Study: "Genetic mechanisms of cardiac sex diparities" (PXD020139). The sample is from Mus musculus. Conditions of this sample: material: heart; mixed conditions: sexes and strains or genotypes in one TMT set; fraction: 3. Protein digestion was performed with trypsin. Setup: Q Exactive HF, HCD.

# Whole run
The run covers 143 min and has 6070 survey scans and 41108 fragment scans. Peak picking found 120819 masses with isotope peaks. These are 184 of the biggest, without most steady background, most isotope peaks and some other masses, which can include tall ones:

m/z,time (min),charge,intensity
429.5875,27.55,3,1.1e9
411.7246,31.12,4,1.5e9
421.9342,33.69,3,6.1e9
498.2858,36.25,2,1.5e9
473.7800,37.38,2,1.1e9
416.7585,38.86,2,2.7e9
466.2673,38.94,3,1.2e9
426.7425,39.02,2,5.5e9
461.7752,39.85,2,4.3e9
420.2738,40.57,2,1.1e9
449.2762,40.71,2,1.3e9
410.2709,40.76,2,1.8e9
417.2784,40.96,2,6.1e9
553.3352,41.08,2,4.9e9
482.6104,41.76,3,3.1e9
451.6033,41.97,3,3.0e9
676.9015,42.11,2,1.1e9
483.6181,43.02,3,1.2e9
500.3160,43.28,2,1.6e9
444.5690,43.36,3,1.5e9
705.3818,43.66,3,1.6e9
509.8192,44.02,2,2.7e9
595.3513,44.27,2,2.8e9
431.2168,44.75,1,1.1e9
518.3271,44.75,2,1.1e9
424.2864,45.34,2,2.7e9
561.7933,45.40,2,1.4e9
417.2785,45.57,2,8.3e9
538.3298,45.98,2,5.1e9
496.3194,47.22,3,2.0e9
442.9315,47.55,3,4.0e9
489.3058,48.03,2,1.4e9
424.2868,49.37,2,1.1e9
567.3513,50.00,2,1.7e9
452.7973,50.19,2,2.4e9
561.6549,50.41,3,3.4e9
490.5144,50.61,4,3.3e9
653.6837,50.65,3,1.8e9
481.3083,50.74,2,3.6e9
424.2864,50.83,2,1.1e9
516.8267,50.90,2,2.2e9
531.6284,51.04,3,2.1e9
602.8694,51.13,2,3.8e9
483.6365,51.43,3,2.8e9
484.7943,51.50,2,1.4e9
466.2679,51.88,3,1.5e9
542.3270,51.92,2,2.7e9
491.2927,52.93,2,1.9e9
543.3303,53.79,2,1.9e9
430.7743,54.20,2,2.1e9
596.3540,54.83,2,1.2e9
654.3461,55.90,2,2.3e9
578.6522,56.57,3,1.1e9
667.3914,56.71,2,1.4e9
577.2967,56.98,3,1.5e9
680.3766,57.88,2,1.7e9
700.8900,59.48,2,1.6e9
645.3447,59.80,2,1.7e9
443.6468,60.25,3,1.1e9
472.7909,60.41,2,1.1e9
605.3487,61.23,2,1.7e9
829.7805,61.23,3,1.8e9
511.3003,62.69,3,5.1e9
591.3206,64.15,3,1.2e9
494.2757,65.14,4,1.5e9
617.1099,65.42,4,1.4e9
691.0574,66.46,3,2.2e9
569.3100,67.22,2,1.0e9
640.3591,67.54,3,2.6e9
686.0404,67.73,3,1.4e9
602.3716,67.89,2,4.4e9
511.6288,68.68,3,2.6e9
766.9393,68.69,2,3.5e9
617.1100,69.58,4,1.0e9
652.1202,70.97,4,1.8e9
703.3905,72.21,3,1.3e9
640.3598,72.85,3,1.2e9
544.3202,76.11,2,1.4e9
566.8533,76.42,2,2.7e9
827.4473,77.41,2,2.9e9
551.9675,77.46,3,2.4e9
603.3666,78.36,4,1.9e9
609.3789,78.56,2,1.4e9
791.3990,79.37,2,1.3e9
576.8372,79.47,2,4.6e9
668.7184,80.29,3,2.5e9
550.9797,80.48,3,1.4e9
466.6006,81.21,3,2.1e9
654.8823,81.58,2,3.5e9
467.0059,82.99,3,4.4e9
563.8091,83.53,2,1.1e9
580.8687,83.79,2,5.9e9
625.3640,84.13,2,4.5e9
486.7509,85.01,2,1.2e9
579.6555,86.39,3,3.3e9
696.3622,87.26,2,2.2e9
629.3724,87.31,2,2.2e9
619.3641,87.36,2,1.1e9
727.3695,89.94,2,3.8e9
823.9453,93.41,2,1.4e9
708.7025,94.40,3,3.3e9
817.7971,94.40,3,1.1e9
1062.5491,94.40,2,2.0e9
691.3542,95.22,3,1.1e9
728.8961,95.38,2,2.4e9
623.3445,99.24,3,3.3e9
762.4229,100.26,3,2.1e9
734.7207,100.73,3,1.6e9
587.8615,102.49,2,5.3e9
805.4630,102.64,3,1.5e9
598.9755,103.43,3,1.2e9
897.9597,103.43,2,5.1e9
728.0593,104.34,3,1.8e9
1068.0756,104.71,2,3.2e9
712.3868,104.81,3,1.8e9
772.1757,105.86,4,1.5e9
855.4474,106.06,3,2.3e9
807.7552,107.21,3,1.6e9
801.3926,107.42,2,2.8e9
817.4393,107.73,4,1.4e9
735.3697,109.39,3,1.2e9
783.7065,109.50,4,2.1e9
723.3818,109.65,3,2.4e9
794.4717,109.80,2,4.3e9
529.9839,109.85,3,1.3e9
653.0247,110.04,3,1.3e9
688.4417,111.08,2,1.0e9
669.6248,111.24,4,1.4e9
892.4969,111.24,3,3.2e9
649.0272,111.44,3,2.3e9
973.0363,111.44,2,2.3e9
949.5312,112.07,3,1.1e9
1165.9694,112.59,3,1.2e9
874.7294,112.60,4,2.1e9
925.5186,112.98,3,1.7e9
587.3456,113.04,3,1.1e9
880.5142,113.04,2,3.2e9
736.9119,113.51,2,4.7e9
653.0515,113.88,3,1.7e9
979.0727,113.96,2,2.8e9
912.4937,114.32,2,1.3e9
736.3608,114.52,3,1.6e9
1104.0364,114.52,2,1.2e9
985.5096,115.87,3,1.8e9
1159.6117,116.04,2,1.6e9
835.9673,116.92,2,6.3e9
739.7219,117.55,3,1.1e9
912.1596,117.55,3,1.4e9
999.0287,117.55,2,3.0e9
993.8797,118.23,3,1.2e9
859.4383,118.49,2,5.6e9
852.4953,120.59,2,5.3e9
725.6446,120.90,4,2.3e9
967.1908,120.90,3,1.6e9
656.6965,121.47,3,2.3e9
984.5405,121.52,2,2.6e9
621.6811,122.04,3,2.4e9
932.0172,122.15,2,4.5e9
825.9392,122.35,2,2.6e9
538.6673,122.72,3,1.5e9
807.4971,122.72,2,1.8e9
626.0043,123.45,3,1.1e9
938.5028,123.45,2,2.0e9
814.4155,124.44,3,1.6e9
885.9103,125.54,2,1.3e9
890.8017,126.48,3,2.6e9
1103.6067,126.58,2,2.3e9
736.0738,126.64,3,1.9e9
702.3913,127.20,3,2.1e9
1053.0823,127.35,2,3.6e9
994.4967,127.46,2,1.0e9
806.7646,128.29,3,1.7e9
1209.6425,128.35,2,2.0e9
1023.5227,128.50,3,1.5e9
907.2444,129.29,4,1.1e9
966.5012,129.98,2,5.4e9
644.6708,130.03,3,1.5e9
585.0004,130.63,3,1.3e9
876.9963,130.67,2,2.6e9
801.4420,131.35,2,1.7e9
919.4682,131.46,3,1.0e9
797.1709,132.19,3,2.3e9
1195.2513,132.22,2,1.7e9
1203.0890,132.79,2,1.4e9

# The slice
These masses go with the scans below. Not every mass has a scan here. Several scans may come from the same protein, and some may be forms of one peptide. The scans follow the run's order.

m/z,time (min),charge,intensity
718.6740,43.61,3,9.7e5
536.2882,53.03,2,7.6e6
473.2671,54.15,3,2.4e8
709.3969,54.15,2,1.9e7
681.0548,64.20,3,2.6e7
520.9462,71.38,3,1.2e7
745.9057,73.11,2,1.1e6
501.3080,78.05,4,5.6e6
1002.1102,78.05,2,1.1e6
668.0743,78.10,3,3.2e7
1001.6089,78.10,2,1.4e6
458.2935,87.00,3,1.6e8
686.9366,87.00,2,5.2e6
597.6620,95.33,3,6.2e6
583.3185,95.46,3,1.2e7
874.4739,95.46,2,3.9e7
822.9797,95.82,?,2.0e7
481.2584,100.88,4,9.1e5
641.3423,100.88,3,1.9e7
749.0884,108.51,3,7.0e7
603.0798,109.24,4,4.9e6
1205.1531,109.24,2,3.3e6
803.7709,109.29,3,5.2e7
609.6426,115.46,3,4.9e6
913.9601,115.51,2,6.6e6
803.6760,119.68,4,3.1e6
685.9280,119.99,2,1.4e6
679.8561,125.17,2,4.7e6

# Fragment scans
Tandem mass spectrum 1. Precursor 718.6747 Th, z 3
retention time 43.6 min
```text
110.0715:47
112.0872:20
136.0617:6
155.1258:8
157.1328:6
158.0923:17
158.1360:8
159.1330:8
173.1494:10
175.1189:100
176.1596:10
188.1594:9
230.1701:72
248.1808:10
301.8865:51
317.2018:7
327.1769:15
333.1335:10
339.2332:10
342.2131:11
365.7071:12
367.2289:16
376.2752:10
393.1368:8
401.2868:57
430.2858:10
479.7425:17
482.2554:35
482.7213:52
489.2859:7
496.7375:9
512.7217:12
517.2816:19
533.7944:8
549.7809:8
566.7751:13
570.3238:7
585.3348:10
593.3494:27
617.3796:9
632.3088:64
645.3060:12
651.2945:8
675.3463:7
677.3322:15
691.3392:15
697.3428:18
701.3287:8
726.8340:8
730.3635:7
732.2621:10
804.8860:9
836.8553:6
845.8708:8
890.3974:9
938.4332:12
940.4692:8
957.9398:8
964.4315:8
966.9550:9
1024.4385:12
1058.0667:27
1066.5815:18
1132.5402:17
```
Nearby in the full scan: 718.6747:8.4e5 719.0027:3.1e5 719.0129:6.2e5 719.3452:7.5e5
Annotated peaks: nothing assigned
Best candidate: no peptide assigned

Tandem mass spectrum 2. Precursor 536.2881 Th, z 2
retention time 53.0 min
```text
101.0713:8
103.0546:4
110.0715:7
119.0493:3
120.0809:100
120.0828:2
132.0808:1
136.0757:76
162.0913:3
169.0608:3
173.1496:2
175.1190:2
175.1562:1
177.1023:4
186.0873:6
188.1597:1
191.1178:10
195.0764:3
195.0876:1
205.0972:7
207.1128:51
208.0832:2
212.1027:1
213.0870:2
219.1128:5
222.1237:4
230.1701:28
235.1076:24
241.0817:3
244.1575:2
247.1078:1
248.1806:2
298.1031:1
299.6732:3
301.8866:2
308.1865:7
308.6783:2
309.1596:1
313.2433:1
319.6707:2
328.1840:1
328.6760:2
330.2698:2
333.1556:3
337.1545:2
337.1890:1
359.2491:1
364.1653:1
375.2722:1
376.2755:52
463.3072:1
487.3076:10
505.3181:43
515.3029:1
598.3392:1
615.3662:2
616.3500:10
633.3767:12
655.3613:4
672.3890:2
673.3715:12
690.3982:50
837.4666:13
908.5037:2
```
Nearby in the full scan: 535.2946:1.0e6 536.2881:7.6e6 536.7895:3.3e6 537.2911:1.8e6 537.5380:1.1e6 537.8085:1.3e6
Annotated peaks:
y1	376.2755
y2	505.3181
y3	633.3767
y4	690.3982
y5	837.4666
y6	908.5037
b2	235.1076
y1-17	359.2491
y2-18	487.3076
y3-18	615.3662
y3-17	616.3500
y4-18	672.3890
y4-17	673.3715
y4-17^2	337.1890
b3-18	364.1653
a2	207.1128
internal-FG-28	177.1023
internal-GQ	186.0873
internal-AF-28	191.1178
internal-FG	205.0972
internal-AF	219.1128
internal-FGQ	333.1556
imm(Q)	101.0713
imm(F)	120.0809
imm(Y)	136.0757
tag ion	230.1701
Best candidate: YAFGQEK[TMT6plex]
P(correct): 0.99
Source protein: NADH dehydrogenase [ubiquinone] 1 alpha subcomplex subunit 2 (Ndufa2, Q9CQ75)

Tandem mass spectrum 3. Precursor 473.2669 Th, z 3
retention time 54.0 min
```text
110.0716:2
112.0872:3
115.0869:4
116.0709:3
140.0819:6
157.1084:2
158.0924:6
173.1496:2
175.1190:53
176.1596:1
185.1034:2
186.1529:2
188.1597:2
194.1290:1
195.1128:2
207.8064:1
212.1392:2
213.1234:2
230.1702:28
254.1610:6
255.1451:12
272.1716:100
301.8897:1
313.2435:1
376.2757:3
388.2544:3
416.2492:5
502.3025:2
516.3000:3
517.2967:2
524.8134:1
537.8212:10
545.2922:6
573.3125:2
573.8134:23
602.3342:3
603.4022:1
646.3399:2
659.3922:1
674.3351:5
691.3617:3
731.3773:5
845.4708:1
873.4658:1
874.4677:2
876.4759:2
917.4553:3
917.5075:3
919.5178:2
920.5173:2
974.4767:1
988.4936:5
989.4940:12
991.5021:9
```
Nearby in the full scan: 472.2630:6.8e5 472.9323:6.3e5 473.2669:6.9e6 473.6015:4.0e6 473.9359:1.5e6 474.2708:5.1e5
Annotated peaks:
y1	175.1190
y2	272.1716
b1	416.2492
b2	545.2922
b3	674.3351
b4^2	516.3000
b5^2	573.8134
y1-18	157.1084
y1-17	158.0924
y2-18	254.1610
y2-17	255.1451
a1	388.2544
a2	517.2967
a3	646.3399
internal-EK[TMT6plex]D	602.3342
internal-EEK[TMT6plex]D	731.3773
imm(R-17)	112.0872
tag ion	230.1702
Best candidate: [TMT6plex]-WEEK[TMT6plex]DPR
P(correct): 0.98
Source protein: NADH dehydrogenase [ubiquinone] 1 alpha subcomplex subunit 8 (Ndufa8, Q9DCJ5)

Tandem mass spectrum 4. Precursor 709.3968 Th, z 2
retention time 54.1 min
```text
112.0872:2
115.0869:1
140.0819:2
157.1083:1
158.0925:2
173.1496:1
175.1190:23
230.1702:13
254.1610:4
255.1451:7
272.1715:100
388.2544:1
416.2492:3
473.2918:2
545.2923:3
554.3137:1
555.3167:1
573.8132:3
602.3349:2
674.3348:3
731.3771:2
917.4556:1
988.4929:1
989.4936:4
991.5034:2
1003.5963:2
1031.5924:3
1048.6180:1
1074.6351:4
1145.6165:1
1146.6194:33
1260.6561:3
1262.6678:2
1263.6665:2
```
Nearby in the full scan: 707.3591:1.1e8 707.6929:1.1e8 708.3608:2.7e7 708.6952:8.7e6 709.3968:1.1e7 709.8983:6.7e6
Same neutral mass as scan 3, at another charge and at about the same time. Recurring here: scan 3's b1, b2, b3, b5^2, y1 and y2.
Annotated peaks:
y1	175.1190
y2	272.1715
b1	416.2492
b2	545.2923
b3	674.3348
b4	1031.5924
b5	1146.6194
b5^2	573.8132
y1-18	157.1083
y1-17	158.0925
y2-18	254.1610
y2-17	255.1451
a1	388.2544
a4	1003.5963
internal-K[TMT6plex]D	473.2918
internal-EK[TMT6plex]D	602.3349
internal-EEK[TMT6plex]D	731.3771
imm(R-17)	112.0872
tag ion	230.1702
Best candidate: [TMT6plex]-WEEK[TMT6plex]DPR
P(correct): 0.99
Source protein: NADH dehydrogenase [ubiquinone] 1 alpha subcomplex subunit 8 (Ndufa8, Q9DCJ5)

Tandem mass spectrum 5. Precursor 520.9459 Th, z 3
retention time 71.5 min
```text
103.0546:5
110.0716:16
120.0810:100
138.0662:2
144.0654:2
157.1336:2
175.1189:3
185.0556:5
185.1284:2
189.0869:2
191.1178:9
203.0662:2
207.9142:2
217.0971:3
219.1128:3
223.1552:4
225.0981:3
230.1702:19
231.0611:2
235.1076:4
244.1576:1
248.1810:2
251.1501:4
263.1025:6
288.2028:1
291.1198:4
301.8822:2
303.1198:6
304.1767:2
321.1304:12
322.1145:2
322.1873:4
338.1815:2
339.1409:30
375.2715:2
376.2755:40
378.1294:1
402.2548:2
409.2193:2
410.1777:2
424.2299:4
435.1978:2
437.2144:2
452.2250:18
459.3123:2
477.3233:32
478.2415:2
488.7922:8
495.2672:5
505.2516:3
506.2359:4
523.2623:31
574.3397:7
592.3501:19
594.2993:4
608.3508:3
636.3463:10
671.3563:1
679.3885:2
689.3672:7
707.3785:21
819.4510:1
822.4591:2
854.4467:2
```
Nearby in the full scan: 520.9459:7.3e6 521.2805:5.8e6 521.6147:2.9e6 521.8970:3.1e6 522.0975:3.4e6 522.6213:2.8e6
Annotated peaks:
y1	376.2755
y2	477.3233
y3	592.3501
b3	339.1409
b4	452.2250
b5	523.2623
b6	636.3463
b7	707.3785
b8	854.4467
y2-18	459.3123
y3-18	574.3397
b2-17	185.0556
b3-18	321.1304
b3-17	322.1145
b4-17	435.1978
b5-18	505.2516
b5-17	506.2359
b7-18	689.3672
a4	424.2299
a5	495.2672
a6	608.3508
a7	679.3885
internal-IA-28	157.1336
internal-IA	185.1284
internal-AF-28	191.1178
internal-DD-28	203.0662
internal-AF	219.1128
internal-HI-28	223.1552
internal-SH	225.0981
internal-DD	231.0611
internal-FD-28	235.1076
internal-HI	251.1501
internal-FD	263.1025
internal-HIA	322.1873
internal-SHI	338.1815
internal-FDD	378.1294
internal-SHIA	409.2193
imm(H)	110.0716
imm(F)	120.0810
tag ion	230.1702
Best candidate: NSHIAIAFDDTK[TMT6plex]
P(correct): 0.99
Source protein: Laminin subunit alpha-2 (Lama2, Q60675)

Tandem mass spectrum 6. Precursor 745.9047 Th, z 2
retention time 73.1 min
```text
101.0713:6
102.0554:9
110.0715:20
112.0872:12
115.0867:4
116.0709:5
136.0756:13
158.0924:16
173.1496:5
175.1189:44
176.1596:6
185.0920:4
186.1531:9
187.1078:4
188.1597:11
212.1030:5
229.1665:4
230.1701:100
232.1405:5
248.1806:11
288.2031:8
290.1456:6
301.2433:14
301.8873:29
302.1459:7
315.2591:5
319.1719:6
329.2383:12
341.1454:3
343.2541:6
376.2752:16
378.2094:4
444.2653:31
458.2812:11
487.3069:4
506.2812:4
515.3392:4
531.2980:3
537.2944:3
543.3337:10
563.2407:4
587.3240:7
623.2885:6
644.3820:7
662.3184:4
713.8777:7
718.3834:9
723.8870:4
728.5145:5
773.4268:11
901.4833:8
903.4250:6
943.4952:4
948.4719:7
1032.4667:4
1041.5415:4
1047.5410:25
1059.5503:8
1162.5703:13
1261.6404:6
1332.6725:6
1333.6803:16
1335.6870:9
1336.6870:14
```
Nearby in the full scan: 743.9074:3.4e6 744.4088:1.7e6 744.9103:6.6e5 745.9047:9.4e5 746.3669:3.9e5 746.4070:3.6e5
Annotated peaks:
y1	175.1189
y2	232.1405
y3	319.1719
y7	718.3834
y9	948.4719
y10	1047.5410
y11	1162.5703
b1	329.2383
b2	444.2653
b3	543.3337
b4	644.3820
b5	773.4268
b6	901.4833
b8	1059.5503
y1-17	158.0924
y3-17	302.1459
b8-18	1041.5415
a1	301.2433
a3	515.3392
imm(Q)	101.0713
imm(E)	102.0554
imm(R-17)	112.0872
tag ion	230.1701
Best candidate: [TMT6plex]-VDVTEQTGLSGR
P(correct): 0.99
Source protein: Thioredoxin-related transmembrane protein 1 (Tmx1, Q8VBT0)

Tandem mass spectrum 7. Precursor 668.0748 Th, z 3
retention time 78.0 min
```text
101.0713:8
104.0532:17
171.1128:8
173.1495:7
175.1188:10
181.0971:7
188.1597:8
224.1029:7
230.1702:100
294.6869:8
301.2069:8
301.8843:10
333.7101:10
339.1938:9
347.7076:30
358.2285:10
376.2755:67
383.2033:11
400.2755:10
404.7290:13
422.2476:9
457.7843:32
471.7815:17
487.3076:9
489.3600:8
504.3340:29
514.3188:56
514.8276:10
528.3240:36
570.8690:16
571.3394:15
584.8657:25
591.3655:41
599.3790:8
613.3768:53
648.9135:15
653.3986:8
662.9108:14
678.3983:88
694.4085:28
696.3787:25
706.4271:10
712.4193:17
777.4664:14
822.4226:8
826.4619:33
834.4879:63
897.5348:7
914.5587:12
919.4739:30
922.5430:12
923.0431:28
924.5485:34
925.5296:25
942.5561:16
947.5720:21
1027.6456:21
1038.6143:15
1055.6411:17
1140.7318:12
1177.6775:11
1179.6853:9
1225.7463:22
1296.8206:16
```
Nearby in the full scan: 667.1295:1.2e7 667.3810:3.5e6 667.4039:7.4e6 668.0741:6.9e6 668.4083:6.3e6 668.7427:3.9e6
Annotated peaks:
y1	376.2755
y2	504.3340
y3	591.3655
y4	678.3983
y5	777.4664
y6	834.4879
y7	947.5720
b3^2	294.6869
b6^2	422.2476
b7	942.5561
b7^2	471.7815
b8	1055.6411
b8^2	528.3240
b9^2	584.8657
b10	1225.7463
b10^2	613.3768
b11^2	662.9108
b12^2	706.4271
y2-17	487.3076
b3-17	571.3394
b6-17	826.4619
b7-18	924.5485
b7-17	925.5296
b8-17	1038.6143
a7	914.5587
a8	1027.6456
internal-LG	171.1128
imm(Q)	101.0713
tag ion	230.1702
Best candidate: [TMT6plex]-TTRPTGVLLGVSSQK[TMT6plex]
P(correct): 0.99
Source protein: Laminin subunit alpha-2 (Lama2, Q60675)

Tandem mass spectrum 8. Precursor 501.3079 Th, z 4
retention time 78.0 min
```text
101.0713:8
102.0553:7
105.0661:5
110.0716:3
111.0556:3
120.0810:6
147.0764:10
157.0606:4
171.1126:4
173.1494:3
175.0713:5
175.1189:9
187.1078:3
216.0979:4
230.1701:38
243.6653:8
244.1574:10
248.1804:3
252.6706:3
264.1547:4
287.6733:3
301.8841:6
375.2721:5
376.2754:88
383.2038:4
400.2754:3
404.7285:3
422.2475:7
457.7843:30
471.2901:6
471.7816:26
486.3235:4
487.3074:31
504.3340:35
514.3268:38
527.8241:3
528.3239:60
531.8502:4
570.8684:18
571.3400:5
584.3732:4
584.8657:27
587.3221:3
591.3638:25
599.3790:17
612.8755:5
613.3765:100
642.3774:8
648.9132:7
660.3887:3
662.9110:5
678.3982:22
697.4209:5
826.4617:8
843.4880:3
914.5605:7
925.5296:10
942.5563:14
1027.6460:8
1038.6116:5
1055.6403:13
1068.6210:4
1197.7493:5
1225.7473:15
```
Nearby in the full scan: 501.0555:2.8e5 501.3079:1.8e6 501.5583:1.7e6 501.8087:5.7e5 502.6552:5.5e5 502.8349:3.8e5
Same neutral mass as scan 7, in a different charge state and at about the same time. The peaks in common include scan 7's b9^2, b10, b10^2, b11^2, y1, y2, y3 and y4.
Annotated peaks:
y1	376.2754
y2	504.3340
y2^2	252.6706
y3	591.3638
y4	678.3982
b6	843.4880
b6^2	422.2475
b7	942.5563
b7^2	471.7816
b8	1055.6403
b8^2	528.3239
b9^2	584.8657
b10	1225.7473
b10^2	613.3765
b11^2	662.9110
y2-18	486.3235
y2-17	487.3074
y2-17^2	244.1574
y3-17^2	287.6733
y4-18	660.3887
b3-17	571.3400
b6-17	826.4617
b7-17	925.5296
b8-17	1038.6116
b12-18^2	697.4209
a7	914.5605
a8	1027.6460
a10	1197.7493
internal-SS-28	147.0764
internal-SS-18	157.0606
internal-LG	171.1126
internal-SS	175.0713
internal-VS	187.1078
internal-SQ	216.0979
imm(Q)	101.0713
tag ion	230.1701
Best candidate: [TMT6plex]-TTRPTGVLLGVSSQK[TMT6plex]
P(correct): 0.99
Source protein: Laminin subunit alpha-2 (Lama2, Q60675)

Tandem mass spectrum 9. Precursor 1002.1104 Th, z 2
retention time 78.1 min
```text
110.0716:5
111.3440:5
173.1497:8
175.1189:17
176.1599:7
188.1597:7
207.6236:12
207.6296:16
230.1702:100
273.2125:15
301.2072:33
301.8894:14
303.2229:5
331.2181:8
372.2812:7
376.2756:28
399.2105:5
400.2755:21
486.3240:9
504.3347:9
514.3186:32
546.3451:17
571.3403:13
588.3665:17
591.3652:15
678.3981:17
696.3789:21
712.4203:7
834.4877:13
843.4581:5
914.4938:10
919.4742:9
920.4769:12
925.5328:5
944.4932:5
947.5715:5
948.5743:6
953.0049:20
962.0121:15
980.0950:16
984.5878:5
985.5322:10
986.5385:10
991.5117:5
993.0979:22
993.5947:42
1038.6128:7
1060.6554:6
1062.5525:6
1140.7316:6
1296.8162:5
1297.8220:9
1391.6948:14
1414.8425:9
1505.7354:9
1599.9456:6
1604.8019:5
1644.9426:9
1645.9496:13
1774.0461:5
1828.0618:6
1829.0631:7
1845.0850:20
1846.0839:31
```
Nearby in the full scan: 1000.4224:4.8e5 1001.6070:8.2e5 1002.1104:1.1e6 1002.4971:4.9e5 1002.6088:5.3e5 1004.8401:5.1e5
Annotated peaks:
y1	376.2756
y2	504.3347
y3	591.3652
y4	678.3981
y6	834.4877
y7	947.5715
y8	1060.6554
y12	1414.8425
b1	331.2181
b3	588.3665
y2-18	486.3240
b3-17	571.3403
b7-17	925.5328
b8-17	1038.6128
a1	303.2229
p-17^2	993.0979
tag ion	230.1702
y7 13C	948.5743
p-17^2 13C	993.5947
Best candidate: [TMT6plex]-TTRPTGVLLGVSSQK[TMT6plex] picked at isotope +1
P(correct): 0.99
Source protein: Laminin subunit alpha-2 (Lama2, Q60675)

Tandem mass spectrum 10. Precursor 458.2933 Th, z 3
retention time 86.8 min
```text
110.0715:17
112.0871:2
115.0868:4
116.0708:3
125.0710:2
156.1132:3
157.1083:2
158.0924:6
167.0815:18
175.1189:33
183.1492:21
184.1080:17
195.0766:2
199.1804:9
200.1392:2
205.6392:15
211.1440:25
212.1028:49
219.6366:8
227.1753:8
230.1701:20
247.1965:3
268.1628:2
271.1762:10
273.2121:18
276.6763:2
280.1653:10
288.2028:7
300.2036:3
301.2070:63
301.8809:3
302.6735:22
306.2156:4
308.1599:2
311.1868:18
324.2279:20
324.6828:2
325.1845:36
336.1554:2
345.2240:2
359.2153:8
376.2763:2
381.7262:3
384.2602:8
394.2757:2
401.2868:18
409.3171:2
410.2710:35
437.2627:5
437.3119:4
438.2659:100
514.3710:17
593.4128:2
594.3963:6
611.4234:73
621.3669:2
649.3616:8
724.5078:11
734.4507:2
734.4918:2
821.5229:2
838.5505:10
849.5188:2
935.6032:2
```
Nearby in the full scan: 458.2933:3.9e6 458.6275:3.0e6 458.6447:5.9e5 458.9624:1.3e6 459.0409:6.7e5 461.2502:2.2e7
Annotated peaks:
y1	175.1189
y2	288.2028
y3	401.2868
y4	514.3710
y5	611.4234
y5^2	306.2156
y6	724.5078
y7	838.5505
y8	935.6032
b1	301.2070
b2	438.2659
b2^2	219.6366
b3^2	268.1628
b4	649.3616
b4^2	325.1845
b5^2	381.7262
y1-18	157.1083
y1-17	158.0924
y2-17	271.1762
y3-17	384.2602
y5-17	594.3963
y7-17	821.5229
a1	273.2121
a2	410.2710
a4	621.3669
internal-LP-28	183.1492
internal-PN-28	184.1080
internal-IL-28	199.1804
internal-LP	211.1440
internal-PN	212.1028
internal-IL	227.1753
internal-LPI	324.2279
internal-LPIL	437.3119
imm(H)	110.0715
imm(R-17)	112.0871
tag ion	230.1701
Best candidate: [TMT6plex]-AHPNLPILIR
P(correct): 0.99
Source protein: NADH dehydrogenase [ubiquinone] 1 alpha subcomplex subunit 2 (Ndufa2, Q9CQ75)

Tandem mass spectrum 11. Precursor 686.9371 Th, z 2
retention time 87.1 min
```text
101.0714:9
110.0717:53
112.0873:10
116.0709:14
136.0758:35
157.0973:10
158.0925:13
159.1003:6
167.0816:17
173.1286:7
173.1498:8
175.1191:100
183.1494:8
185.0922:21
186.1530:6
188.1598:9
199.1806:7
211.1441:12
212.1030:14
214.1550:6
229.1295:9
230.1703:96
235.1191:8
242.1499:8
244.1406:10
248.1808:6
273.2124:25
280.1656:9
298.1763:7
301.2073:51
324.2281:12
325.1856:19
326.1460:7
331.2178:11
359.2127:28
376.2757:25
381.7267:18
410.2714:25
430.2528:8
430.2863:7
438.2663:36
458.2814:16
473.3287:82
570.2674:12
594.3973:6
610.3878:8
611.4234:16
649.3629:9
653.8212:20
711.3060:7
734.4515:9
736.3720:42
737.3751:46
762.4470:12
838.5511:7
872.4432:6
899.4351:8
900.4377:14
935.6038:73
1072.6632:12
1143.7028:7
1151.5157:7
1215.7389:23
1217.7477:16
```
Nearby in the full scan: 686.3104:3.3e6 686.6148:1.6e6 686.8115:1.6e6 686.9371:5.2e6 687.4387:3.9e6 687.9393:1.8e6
Same neutral mass as scan 10, in a different charge state and at about the same time. Recurring here: scan 10's b1, b2, b4, b5^2, y1, y5, y7 and y8.
Annotated peaks:
y1	175.1191
y5	611.4234
y7	838.5511
y8	935.6038
y9	1072.6632
b1	301.2073
b2	438.2663
b4	649.3629
b5	762.4470
b5^2	381.7267
b6^2	430.2528
y1-17	158.0925
y5-17	594.3973
a1	273.2124
a2	410.2714
a5	734.4515
internal-LPI	324.2281
internal-PNL	325.1856
imm(H)	110.0717
imm(R-17)	112.0873
tag ion	230.1703
Best candidate: [TMT6plex]-AHPNLPILIR
P(correct): 0.99
Source protein: NADH dehydrogenase [ubiquinone] 1 alpha subcomplex subunit 2 (Ndufa2, Q9CQ75)

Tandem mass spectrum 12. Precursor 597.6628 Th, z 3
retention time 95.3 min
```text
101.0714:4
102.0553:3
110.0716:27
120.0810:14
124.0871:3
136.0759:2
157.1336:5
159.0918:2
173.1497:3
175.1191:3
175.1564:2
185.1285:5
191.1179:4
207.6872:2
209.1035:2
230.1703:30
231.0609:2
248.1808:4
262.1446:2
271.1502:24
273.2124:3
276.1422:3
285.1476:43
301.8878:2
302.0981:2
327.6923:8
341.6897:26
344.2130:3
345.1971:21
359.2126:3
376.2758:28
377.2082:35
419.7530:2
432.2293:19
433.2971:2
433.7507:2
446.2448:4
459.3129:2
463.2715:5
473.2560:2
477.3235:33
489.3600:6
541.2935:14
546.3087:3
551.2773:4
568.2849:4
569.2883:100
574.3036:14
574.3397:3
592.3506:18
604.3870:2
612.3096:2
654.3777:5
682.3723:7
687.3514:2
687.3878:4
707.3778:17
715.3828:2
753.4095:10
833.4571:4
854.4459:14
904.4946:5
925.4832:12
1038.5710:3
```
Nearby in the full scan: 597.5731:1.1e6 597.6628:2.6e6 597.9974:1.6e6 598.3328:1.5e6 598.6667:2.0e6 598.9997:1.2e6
Against scan 5, this peptide measures about 230.15 Da heavier. Shared peaks include that scan's y1, y2 and y3. Shifted by that mass: that scan's b3 to 569.2883, b4 to 682.3723, b5 to 753.4095.
Annotated peaks:
y1	376.2758
y2	477.3235
y3	592.3506
y4	707.3778
y5	854.4459
y6	925.4832
y7	1038.5710
b1	345.1971
b2	432.2293
b3	569.2883
b3^2	285.1476
b4	682.3723
b4^2	341.6897
b5	753.4095
b5^2	377.2082
b6^2	433.7507
y2-18	459.3129
y3-18	574.3397
y11-17^2	715.3828
b3-18	551.2773
b3-18^2	276.1422
a3	541.2935
a4	654.3777
internal-IA-28	157.1336
internal-IA	185.1285
internal-DD	231.0609
imm(H)	110.0716
imm(F)	120.0810
tag ion	230.1703
Best candidate: [TMT6plex]-N[Deamidated]SHIAIAFDDTK[TMT6plex]
P(correct): 0.98
Source protein: Laminin subunit alpha-2 (Lama2, Q60675)

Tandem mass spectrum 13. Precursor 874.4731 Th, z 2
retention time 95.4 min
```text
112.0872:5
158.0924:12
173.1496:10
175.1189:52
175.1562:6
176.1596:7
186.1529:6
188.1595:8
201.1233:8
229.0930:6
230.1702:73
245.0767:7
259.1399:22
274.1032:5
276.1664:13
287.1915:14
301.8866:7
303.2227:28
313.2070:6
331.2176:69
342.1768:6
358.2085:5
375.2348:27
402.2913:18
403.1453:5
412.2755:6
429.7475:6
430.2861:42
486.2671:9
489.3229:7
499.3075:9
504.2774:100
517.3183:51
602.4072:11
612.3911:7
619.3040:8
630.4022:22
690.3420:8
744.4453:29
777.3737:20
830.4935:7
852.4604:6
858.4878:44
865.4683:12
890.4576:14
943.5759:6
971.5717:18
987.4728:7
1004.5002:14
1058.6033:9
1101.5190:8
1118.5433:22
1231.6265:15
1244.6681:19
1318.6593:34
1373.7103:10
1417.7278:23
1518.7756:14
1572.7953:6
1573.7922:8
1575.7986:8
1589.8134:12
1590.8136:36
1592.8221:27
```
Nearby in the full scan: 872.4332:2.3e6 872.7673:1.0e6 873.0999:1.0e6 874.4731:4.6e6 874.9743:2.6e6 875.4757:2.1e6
Annotated peaks:
y1	175.1189
y2	276.1664
y3	375.2348
y4	504.2774
y5	619.3040
y6	690.3420
y7	777.3737
y8	890.4576
y9	1004.5002
y10	1118.5433
y11	1231.6265
y12	1318.6593
y13	1417.7278
b1	331.2176
b2	430.2861
b3	517.3183
b4	630.4022
b5	744.4453
b6	858.4878
b7	971.5717
b8	1058.6033
b10	1244.6681
b11	1373.7103
y1-17	158.0924
y2-17	259.1399
y3-17	358.2085
y4-18	486.2671
y9-17	987.4728
y10-17	1101.5190
b2-18	412.2755
b3-18	499.3075
b4-18	612.3911
a1	303.2227
a2	402.2913
a3	489.3229
a4	602.4072
a6	830.4935
a7	943.5759
p-18^2	865.4683
internal-SL	201.1233
internal-NN	229.0930
internal-DE	245.0767
internal-SAD	274.1032
internal-LNN	342.1768
internal-SADE	403.1453
imm(R-17)	112.0872
tag ion	230.1702
Best candidate: [TMT6plex]-TVSLNNLSADEVTR
P(correct): 0.99
Source protein: NADH dehydrogenase [ubiquinone] 1 alpha subcomplex subunit 2 (Ndufa2, Q9CQ75)

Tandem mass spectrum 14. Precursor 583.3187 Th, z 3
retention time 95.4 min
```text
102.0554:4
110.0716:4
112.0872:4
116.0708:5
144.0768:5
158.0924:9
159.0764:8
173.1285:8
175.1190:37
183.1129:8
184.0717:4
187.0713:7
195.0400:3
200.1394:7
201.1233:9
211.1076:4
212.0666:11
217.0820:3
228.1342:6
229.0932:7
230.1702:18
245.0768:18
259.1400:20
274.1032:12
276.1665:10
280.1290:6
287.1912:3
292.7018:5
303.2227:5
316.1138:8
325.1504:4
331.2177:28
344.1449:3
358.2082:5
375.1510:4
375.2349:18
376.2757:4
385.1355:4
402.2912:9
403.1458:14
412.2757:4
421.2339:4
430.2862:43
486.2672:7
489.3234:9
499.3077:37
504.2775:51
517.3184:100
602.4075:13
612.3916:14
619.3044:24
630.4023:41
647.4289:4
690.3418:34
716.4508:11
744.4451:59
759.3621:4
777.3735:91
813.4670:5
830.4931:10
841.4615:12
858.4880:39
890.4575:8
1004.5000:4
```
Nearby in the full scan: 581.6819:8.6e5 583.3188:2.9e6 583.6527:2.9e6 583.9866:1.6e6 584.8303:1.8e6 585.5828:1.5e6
Same neutral mass as scan 13, at another charge and at about the same time. Recurring here: that scan's y2, y3, y4, y5, y6, y7, y8 and y9.
Annotated peaks:
y1	175.1190
y2	276.1665
y3	375.2349
y4	504.2775
y5	619.3044
y6	690.3418
y7	777.3735
y8	890.4575
y9	1004.5000
b1	331.2177
b2	430.2862
b3	517.3184
b4	630.4023
b5	744.4451
b6	858.4880
y1-17	158.0924
y2-17	259.1400
y3-17	358.2082
y4-18	486.2672
y7-18	759.3621
b2-18	412.2757
b3-18	499.3077
b4-18	612.3916
b6-17	841.4615
a1	303.2227
a2	402.2912
a3	489.3234
a4	602.4075
a5	716.4508
a6	830.4931
internal-SA	159.0764
internal-SL-28	173.1285
internal-SL-18	183.1129
internal-AD	187.0713
internal-LN-28	200.1394
internal-SL	201.1233
internal-DE-28	217.0820
internal-LN	228.1342
internal-NN	229.0932
internal-DE	245.0768
internal-SAD	274.1032
internal-ADE	316.1138
internal-DEV	344.1449
internal-SADE	403.1458
imm(E)	102.0554
imm(R-17)	112.0872
tag ion	230.1702
Best candidate: [TMT6plex]-TVSLNNLSADEVTR
P(correct): 0.99
Source protein: NADH dehydrogenase [ubiquinone] 1 alpha subcomplex subunit 2 (Ndufa2, Q9CQ75)

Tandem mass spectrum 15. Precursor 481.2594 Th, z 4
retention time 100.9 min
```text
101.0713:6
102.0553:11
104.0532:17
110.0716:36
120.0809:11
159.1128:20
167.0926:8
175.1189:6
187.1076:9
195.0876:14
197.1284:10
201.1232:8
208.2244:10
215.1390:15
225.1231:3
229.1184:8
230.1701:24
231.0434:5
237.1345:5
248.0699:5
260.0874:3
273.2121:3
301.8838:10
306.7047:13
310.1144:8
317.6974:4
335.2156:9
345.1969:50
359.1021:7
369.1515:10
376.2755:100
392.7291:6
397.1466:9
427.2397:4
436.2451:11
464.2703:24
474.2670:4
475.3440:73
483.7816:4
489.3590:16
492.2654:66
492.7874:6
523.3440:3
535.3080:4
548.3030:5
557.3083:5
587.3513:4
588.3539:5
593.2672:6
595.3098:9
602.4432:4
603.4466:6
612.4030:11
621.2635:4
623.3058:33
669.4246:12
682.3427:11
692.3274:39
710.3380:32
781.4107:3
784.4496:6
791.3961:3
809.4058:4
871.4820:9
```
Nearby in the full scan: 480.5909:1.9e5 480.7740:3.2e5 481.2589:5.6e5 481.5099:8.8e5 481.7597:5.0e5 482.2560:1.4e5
Annotated peaks:
y1	376.2755
y2	475.3440
y3	612.4030
y3^2	306.7047
y4	669.4246
y4^2	335.2156
y5	784.4496
y5^2	392.7291
y6	871.4820
y6^2	436.2451
y7^2	492.7874
y8^2	557.3083
b1	345.1969
b2	492.2654
b3	623.3058
b4	710.3380
b5	809.4058
y6-18^2	427.2397
y7-18^2	483.7816
y8-18^2	548.3030
b4-18	692.3274
b5-18	791.3961
a2	464.2703
a3	595.3098
a4	682.3427
a5	781.4107
internal-SV-28	159.1128
internal-GH-28	167.0926
internal-SV	187.1076
internal-GH	195.0876
internal-LS	201.1232
internal-VE	229.1184
internal-HV	237.1345
internal-SDG	260.0874
internal-DGH	310.1144
internal-SDGH	397.1466
imm(E)	102.0553
imm(M)	104.0532
imm(H)	110.0716
imm(F)	120.0809
tag ion	230.1701
Best candidate: [TMT6plex]-DFMSVELSDGHVK[TMT6plex]
P(correct): 0.99
Source protein: Laminin subunit alpha-2 (Lama2, Q60675)

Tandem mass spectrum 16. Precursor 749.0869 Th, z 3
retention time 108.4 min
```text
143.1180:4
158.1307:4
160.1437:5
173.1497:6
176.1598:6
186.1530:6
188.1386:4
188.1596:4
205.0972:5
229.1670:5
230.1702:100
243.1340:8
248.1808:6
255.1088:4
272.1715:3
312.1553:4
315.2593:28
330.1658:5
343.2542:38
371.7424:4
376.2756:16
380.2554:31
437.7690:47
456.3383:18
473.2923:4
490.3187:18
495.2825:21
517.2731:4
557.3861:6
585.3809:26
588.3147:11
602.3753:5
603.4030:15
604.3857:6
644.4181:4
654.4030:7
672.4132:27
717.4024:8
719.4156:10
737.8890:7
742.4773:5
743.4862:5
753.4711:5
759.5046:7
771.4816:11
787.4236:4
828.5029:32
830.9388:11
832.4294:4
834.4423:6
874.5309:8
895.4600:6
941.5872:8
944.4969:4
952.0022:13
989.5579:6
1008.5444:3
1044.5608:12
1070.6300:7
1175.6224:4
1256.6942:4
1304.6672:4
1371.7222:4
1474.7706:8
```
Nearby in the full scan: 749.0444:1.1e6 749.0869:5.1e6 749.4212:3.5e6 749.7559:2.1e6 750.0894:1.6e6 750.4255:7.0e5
Annotated peaks:
y11^2	787.4236
y12^2	830.9388
y13^2	895.4600
y14^2	952.0022
b1	343.2542
b2	456.3383
b3	585.3809
b4	672.4132
b4-18	654.4030
a1	315.2593
a3	557.3861
a4	644.4181
internal-LES-18	312.1553
internal-LES	330.1658
tag ion	230.1702
Best candidate: [TMT6plex]-LLESPC[Carbamidomethyl]SAIK[TMT6plex]QEQQR
P(correct): 0.55
Source protein: Coiled-coil domain-containing protein 66 (Ccdc66, Q6NS45), if the peptide is right

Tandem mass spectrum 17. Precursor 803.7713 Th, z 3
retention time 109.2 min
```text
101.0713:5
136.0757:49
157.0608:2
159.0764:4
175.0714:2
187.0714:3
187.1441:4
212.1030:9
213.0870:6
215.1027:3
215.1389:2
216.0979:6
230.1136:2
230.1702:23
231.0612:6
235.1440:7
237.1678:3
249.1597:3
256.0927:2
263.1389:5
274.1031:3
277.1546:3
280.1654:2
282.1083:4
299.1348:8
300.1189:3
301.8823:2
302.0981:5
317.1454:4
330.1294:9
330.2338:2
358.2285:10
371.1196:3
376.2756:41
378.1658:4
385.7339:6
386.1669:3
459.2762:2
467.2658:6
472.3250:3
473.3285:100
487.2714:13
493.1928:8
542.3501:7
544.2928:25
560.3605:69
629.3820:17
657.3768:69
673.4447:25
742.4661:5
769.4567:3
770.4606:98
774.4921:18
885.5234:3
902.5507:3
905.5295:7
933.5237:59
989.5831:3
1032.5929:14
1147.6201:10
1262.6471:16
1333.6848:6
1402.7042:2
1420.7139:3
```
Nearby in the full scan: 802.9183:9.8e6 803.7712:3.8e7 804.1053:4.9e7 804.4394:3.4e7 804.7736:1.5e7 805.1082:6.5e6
Annotated peaks:
y1	376.2756
y2	473.3285
y2^2	237.1678
y3	560.3605
y4	673.4447
y5	774.4921
y6	902.5507
y7	989.5831
b1	358.2285
b2	487.2714
b3	544.2928
b4	657.3768
b5	770.4606
b6	933.5237
b7	1032.5929
b8	1147.6201
b9	1262.6471
b10	1333.6848
b11	1420.7139
y3-18	542.3501
y6-17	885.5234
b11-18	1402.7042
a1	330.2338
a2	459.2762
a4	629.3820
a5	742.4661
a6	905.5295
internal-SS-18	157.0608
internal-AS	159.0764
internal-SS	175.0714
internal-EG	187.0714
internal-TI-28	187.1441
internal-QT-18	212.1030
internal-VD	215.1027
internal-TI	215.1389
internal-SQ	216.0979
internal-QT	230.1136
internal-DD	231.0612
internal-YV-28	235.1440
internal-LY-28	249.1597
internal-DAS-18	256.0927
internal-YV	263.1389
internal-DAS	274.1031
internal-LY	277.1546
internal-SQT-18	299.1348
internal-DDA	302.0981
internal-SQT	317.1454
internal-VDD	330.1294
internal-YVD	378.1658
internal-YVDD	493.1928
imm(Q)	101.0713
imm(Y)	136.0757
tag ion	230.1702
Best candidate: [TMT6plex]-QEGILYVDDASSQTISPK[TMT6plex]
P(correct): 0.99
Source protein: Laminin subunit alpha-2 (Lama2, Q60675)

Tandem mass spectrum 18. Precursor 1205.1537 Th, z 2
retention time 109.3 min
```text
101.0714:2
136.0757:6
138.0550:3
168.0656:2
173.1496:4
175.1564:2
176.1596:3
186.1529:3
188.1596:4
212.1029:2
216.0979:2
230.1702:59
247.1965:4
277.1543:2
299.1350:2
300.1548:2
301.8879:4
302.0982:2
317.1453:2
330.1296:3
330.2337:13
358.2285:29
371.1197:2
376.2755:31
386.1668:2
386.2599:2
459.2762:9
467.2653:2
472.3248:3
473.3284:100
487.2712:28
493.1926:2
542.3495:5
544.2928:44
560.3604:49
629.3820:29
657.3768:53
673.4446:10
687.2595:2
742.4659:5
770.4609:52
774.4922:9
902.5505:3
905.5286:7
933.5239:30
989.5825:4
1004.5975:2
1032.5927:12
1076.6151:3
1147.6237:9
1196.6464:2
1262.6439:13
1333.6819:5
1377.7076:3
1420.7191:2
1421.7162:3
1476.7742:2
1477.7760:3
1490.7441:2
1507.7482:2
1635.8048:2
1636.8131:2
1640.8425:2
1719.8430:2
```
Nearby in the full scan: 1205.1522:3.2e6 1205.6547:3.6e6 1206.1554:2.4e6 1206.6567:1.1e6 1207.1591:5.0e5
The same neutral mass as scan 17, in a different charge state and at about the same time. Shared peaks include scan 17's b11, y1, y2, y3, y4, y5, y6 and y7.
Annotated peaks:
y1	376.2755
y2	473.3284
y3	560.3604
y4	673.4446
y5	774.4922
y6	902.5505
y7	989.5825
y8	1076.6151
y11	1377.7076
y12	1476.7742
b1	358.2285
b2	487.2712
b3	544.2928
b4	657.3768
b5	770.4609
b6	933.5239
b7	1032.5927
b8	1147.6237
b9	1262.6439
b10	1333.6819
b11	1420.7191
b12	1507.7482
b13	1635.8048
y3-18	542.3495
a1	330.2337
a2	459.2762
a4	629.3820
a5	742.4659
a6	905.5286
a7	1004.5975
p-17^2	1196.6464
internal-SQ	216.0979
internal-LY	277.1543
internal-SQT-18	299.1350
internal-EGI	300.1548
internal-DDA	302.0982
internal-SQT	317.1453
internal-VDD	330.1296
internal-YVDD	493.1926
imm(Q)	101.0714
imm(Y)	136.0757
tag ion	230.1702
b11 13C	1421.7162
y12 13C	1477.7760
b13 13C	1636.8131
Best candidate: [TMT6plex]-QEGILYVDDASSQTISPK[TMT6plex]
P(correct): 0.99
Source protein: Laminin subunit alpha-2 (Lama2, Q60675)

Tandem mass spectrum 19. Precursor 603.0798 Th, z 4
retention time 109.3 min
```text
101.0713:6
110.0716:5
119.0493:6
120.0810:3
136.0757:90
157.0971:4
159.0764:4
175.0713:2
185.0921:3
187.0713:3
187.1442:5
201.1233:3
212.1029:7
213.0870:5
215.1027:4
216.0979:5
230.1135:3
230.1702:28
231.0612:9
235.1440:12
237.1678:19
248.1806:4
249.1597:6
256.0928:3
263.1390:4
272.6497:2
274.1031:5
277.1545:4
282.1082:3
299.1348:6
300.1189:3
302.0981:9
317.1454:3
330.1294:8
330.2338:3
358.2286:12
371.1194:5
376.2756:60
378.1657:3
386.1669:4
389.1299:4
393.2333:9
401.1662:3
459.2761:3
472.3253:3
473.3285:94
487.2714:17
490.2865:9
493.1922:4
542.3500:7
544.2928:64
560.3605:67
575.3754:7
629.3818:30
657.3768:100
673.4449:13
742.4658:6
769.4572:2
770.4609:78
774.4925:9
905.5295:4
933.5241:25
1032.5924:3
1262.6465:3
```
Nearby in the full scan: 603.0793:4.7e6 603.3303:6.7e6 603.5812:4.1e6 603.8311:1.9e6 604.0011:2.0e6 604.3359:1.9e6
Same neutral mass as scan 17, in a different charge state and at about the same time. Recurring here: that scan's b7, b9, y1, y2, y2^2, y3, y4 and y5.
Annotated peaks:
y1	376.2756
y2	473.3285
y2^2	237.1678
y3	560.3605
y4	673.4449
y5	774.4925
b1	358.2286
b2	487.2714
b3	544.2928
b4	657.3768
b5	770.4609
b6	933.5241
b7	1032.5924
b9	1262.6465
y3-18	542.3500
a1	330.2338
a2	459.2761
a4	629.3818
a5	742.4658
a6	905.5295
internal-SP-28	157.0971
internal-AS	159.0764
internal-SS	175.0713
internal-SP	185.0921
internal-EG	187.0713
internal-IS	201.1233
internal-QT-18	212.1029
internal-VD	215.1027
internal-SQ	216.0979
internal-QT	230.1135
internal-DD	231.0612
internal-YV-28	235.1440
internal-LY-28	249.1597
internal-DAS-18	256.0928
internal-YV	263.1390
internal-DAS	274.1031
internal-LY	277.1545
internal-SQT-18	299.1348
internal-DDA	302.0981
internal-SQT	317.1454
internal-VDD	330.1294
internal-YVD	378.1657
internal-DDAS	389.1299
internal-VDDA	401.1662
internal-YVDD	493.1922
imm(Q)	101.0713
imm(Y)	136.0757
tag ion	230.1702
Best candidate: [TMT6plex]-QEGILYVDDASSQTISPK[TMT6plex]
P(correct): 0.99
Source protein: Laminin subunit alpha-2 (Lama2, Q60675)

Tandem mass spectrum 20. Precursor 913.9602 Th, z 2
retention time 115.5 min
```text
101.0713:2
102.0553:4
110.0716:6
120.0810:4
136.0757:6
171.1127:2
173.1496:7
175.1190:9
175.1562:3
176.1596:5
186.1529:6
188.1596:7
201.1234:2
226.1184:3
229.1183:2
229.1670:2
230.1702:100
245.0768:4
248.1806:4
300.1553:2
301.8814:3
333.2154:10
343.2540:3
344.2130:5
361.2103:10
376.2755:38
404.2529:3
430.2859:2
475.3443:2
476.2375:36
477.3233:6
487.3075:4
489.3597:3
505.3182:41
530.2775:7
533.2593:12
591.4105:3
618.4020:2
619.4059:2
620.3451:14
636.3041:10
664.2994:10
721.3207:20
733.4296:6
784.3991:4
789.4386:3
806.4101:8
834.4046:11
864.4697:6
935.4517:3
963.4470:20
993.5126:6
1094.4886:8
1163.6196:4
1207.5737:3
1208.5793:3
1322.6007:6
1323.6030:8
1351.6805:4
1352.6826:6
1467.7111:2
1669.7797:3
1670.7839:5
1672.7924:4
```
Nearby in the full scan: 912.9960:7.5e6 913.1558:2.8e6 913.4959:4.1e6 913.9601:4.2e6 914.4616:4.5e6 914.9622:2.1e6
Annotated peaks:
y1	376.2755
y2	505.3182
y3	620.3451
y4	733.4296
y5	864.4697
y6	993.5126
y8	1163.6196
y10	1351.6805
b1	361.2103
b2	476.2375
b3	533.2593
b4	664.2994
b5	721.3207
b6	834.4046
b7	963.4470
b8	1094.4886
b9	1207.5737
b10	1322.6007
y2-18	487.3075
a1	333.2154
a4	636.3041
a6	806.4101
a7	935.4517
internal-GI	171.1127
internal-ID-28	201.1234
internal-ID	229.1183
internal-DE	245.0768
internal-GIE	300.1553
imm(E)	102.0553
tag ion	230.1702
b9 13C	1208.5793
b10 13C	1323.6030
y10 13C	1352.6826
Best candidate: [TMT6plex]-MDGMGIEMIDEK[TMT6plex]
P(correct): 0.99
Source protein: Laminin subunit alpha-2 (Lama2, Q60675)

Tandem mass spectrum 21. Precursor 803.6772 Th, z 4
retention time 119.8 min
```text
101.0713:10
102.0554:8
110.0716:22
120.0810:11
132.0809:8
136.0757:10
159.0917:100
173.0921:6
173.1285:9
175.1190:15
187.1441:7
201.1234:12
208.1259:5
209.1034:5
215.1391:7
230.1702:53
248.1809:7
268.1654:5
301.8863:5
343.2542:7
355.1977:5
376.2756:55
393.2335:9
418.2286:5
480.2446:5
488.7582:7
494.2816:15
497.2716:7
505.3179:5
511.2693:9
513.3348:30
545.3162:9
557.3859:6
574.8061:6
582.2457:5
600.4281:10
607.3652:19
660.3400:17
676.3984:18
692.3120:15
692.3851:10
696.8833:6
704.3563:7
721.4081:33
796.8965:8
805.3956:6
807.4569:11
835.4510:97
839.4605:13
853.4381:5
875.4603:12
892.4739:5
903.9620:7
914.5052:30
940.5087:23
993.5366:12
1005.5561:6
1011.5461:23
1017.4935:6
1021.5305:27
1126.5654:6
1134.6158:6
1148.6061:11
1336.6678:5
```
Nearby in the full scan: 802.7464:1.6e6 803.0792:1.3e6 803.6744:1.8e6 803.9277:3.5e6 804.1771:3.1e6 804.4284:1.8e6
Annotated peaks:
y1	376.2756
y2	513.3348
y3	676.3984
y4	839.4605
y5	940.5087
y6	1011.5461
y7	1148.6061
y7^2	574.8061
y9	1336.6678
y10^2	704.3563
y12^2	796.8965
y13^2	853.4381
y14^2	903.9620
b1	393.2335
b2	494.2816
b3	607.3652
b4	721.4081
b5	835.4510
b6	1021.5305
b7	1134.6158
y6-18	993.5366
y6-18^2	497.2716
a5	807.4569
internal-AT	173.0921
internal-TV-28	173.1285
internal-TL-28	187.1441
internal-TV	201.1234
internal-HA	209.1034
internal-TL	215.1391
imm(Q)	101.0713
imm(H)	110.0716
imm(Y)	136.0757
imm(W)	159.0917
tag ion	230.1702
Best candidate: [TMT6plex]-YTLNNWLATVTLGQAGMHATYYHK[TMT6plex]
P(correct): 0.99
Source protein: Mitochondrial import receptor subunit TOM40 homolog (Tomm40, Q9QYA2)

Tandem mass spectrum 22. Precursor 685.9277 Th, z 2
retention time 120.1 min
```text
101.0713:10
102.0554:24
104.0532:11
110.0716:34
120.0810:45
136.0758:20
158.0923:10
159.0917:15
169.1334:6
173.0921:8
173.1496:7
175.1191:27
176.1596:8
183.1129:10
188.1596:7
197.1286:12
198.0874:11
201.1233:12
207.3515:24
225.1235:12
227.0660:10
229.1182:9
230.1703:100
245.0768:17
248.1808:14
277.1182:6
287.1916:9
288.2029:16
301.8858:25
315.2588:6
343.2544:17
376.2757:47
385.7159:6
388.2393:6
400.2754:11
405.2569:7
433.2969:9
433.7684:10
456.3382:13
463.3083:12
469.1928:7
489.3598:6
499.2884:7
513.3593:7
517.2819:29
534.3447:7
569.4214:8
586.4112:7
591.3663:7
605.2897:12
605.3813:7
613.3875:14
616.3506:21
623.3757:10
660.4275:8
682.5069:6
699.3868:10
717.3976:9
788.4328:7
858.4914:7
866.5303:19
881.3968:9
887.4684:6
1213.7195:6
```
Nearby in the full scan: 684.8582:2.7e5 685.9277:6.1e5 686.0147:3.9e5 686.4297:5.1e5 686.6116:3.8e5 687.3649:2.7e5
Annotated peaks:
y1	376.2757
y2	463.3083
y5	858.4914
b1	287.1916
b2	400.2754
b3	513.3593
b4	660.4275
imm(F)	120.0810
tag ion	230.1703
Best candidate: [TMT6plex]-GLLFFTSK[TMT6plex]
P(correct): 0.98
Source protein: Sp110 nuclear body protein (Sp110, Q8BVK9)

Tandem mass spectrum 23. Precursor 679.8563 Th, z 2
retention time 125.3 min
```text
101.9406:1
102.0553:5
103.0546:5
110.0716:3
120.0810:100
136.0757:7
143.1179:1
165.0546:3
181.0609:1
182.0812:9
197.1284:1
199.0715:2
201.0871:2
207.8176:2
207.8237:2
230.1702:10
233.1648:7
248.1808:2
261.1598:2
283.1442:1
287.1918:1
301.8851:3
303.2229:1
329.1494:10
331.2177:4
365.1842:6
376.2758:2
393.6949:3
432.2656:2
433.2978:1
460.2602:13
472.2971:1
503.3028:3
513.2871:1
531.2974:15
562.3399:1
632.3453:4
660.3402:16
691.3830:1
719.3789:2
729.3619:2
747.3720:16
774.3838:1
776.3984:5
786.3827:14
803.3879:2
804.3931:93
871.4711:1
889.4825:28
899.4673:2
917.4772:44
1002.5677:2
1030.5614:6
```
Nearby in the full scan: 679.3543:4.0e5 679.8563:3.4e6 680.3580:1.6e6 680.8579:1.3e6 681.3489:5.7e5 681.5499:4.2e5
Annotated peaks:
y1	182.0812
y2	329.1494
b1	331.2177
b2	460.2602
b3	531.2974
b4	660.3402
b5	747.3720
b6	804.3931
b7	917.4772
b8	1030.5614
b3-18	513.2871
b5-18	729.3619
b6-18	786.3827
a1	303.2229
a2	432.2656
a3	503.3028
a4	632.3453
a5	719.3789
a6	776.3984
a7	889.4825
a8	1002.5677
internal-EA	201.0871
internal-LF-28	233.1648
internal-LF	261.1598
imm(E)	102.0553
imm(F)	120.0810
imm(Y)	136.0757
tag ion	230.1702
Best candidate: [TMT6plex]-TEAESGLLFY
P(correct): 0.99
Source protein: Laminin subunit alpha-2 (Lama2, Q60675)

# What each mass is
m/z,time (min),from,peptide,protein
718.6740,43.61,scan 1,unknown,-
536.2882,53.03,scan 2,YAFGQEK[TMT6plex],Ndufa2
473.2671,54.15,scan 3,[TMT6plex]-WEEK[TMT6plex]DPR,Ndufa8
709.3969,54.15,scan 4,[TMT6plex]-WEEK[TMT6plex]DPR,Ndufa8
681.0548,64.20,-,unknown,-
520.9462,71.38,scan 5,NSHIAIAFDDTK[TMT6plex],Lama2
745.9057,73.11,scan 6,[TMT6plex]-VDVTEQTGLSGR,Tmx1
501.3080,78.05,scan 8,[TMT6plex]-TTRPTGVLLGVSSQK[TMT6plex],Lama2
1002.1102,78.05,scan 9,[TMT6plex]-TTRPTGVLLGVSSQK[TMT6plex] picked at isotope +1,Lama2
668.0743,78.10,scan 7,[TMT6plex]-TTRPTGVLLGVSSQK[TMT6plex],Lama2
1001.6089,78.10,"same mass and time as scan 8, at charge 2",[TMT6plex]-TTRPTGVLLGVSSQK[TMT6plex],Lama2
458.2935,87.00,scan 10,[TMT6plex]-AHPNLPILIR,Ndufa2
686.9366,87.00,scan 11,[TMT6plex]-AHPNLPILIR,Ndufa2
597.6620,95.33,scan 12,[TMT6plex]-N[Deamidated]SHIAIAFDDTK[TMT6plex],Lama2
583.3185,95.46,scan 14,[TMT6plex]-TVSLNNLSADEVTR,Ndufa2
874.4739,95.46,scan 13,[TMT6plex]-TVSLNNLSADEVTR,Ndufa2
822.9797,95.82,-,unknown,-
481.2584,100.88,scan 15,[TMT6plex]-DFMSVELSDGHVK[TMT6plex],Lama2
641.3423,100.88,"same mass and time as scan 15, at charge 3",[TMT6plex]-DFMSVELSDGHVK[TMT6plex],Lama2
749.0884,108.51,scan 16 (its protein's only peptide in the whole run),[TMT6plex]-LLESPC[Carbamidomethyl]SAIK[TMT6plex]QEQQR (uncertain),"Ccdc66, if the peptide is right (rests on one peptide)"
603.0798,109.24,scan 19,[TMT6plex]-QEGILYVDDASSQTISPK[TMT6plex],Lama2
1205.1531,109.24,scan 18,[TMT6plex]-QEGILYVDDASSQTISPK[TMT6plex],Lama2
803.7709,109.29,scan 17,[TMT6plex]-QEGILYVDDASSQTISPK[TMT6plex],Lama2
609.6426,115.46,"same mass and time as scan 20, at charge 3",[TMT6plex]-MDGMGIEMIDEK[TMT6plex],Lama2
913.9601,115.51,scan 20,[TMT6plex]-MDGMGIEMIDEK[TMT6plex],Lama2
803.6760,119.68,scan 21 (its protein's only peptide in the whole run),[TMT6plex]-YTLNNWLATVTLGQAGMHATYYHK[TMT6plex],Tomm40 (rests on one peptide)
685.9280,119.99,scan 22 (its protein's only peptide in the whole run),[TMT6plex]-GLLFFTSK[TMT6plex],Sp110 (rests on one peptide)
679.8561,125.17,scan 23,[TMT6plex]-TEAESGLLFY,Lama2

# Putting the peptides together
- Scans 2, 10, 11, 13 and 14: 3 peptides of NADH dehydrogenase [ubiquinone] 1 alpha subcomplex subunit 2 (Ndufa2, Q9CQ75). These scans cover residues 47-56 and 69-89 of its 99 residues.
- Scans 5, 7, 8, 9, 12, 15, 17, 18, 19, 20 and 23: 6 peptides of Laminin subunit alpha-2 (Lama2, Q60675). These scans cover residues 2383-2395, 2767-2778, 2791-2800, 2853-2870 and 2966-2992 of its 3118 residues.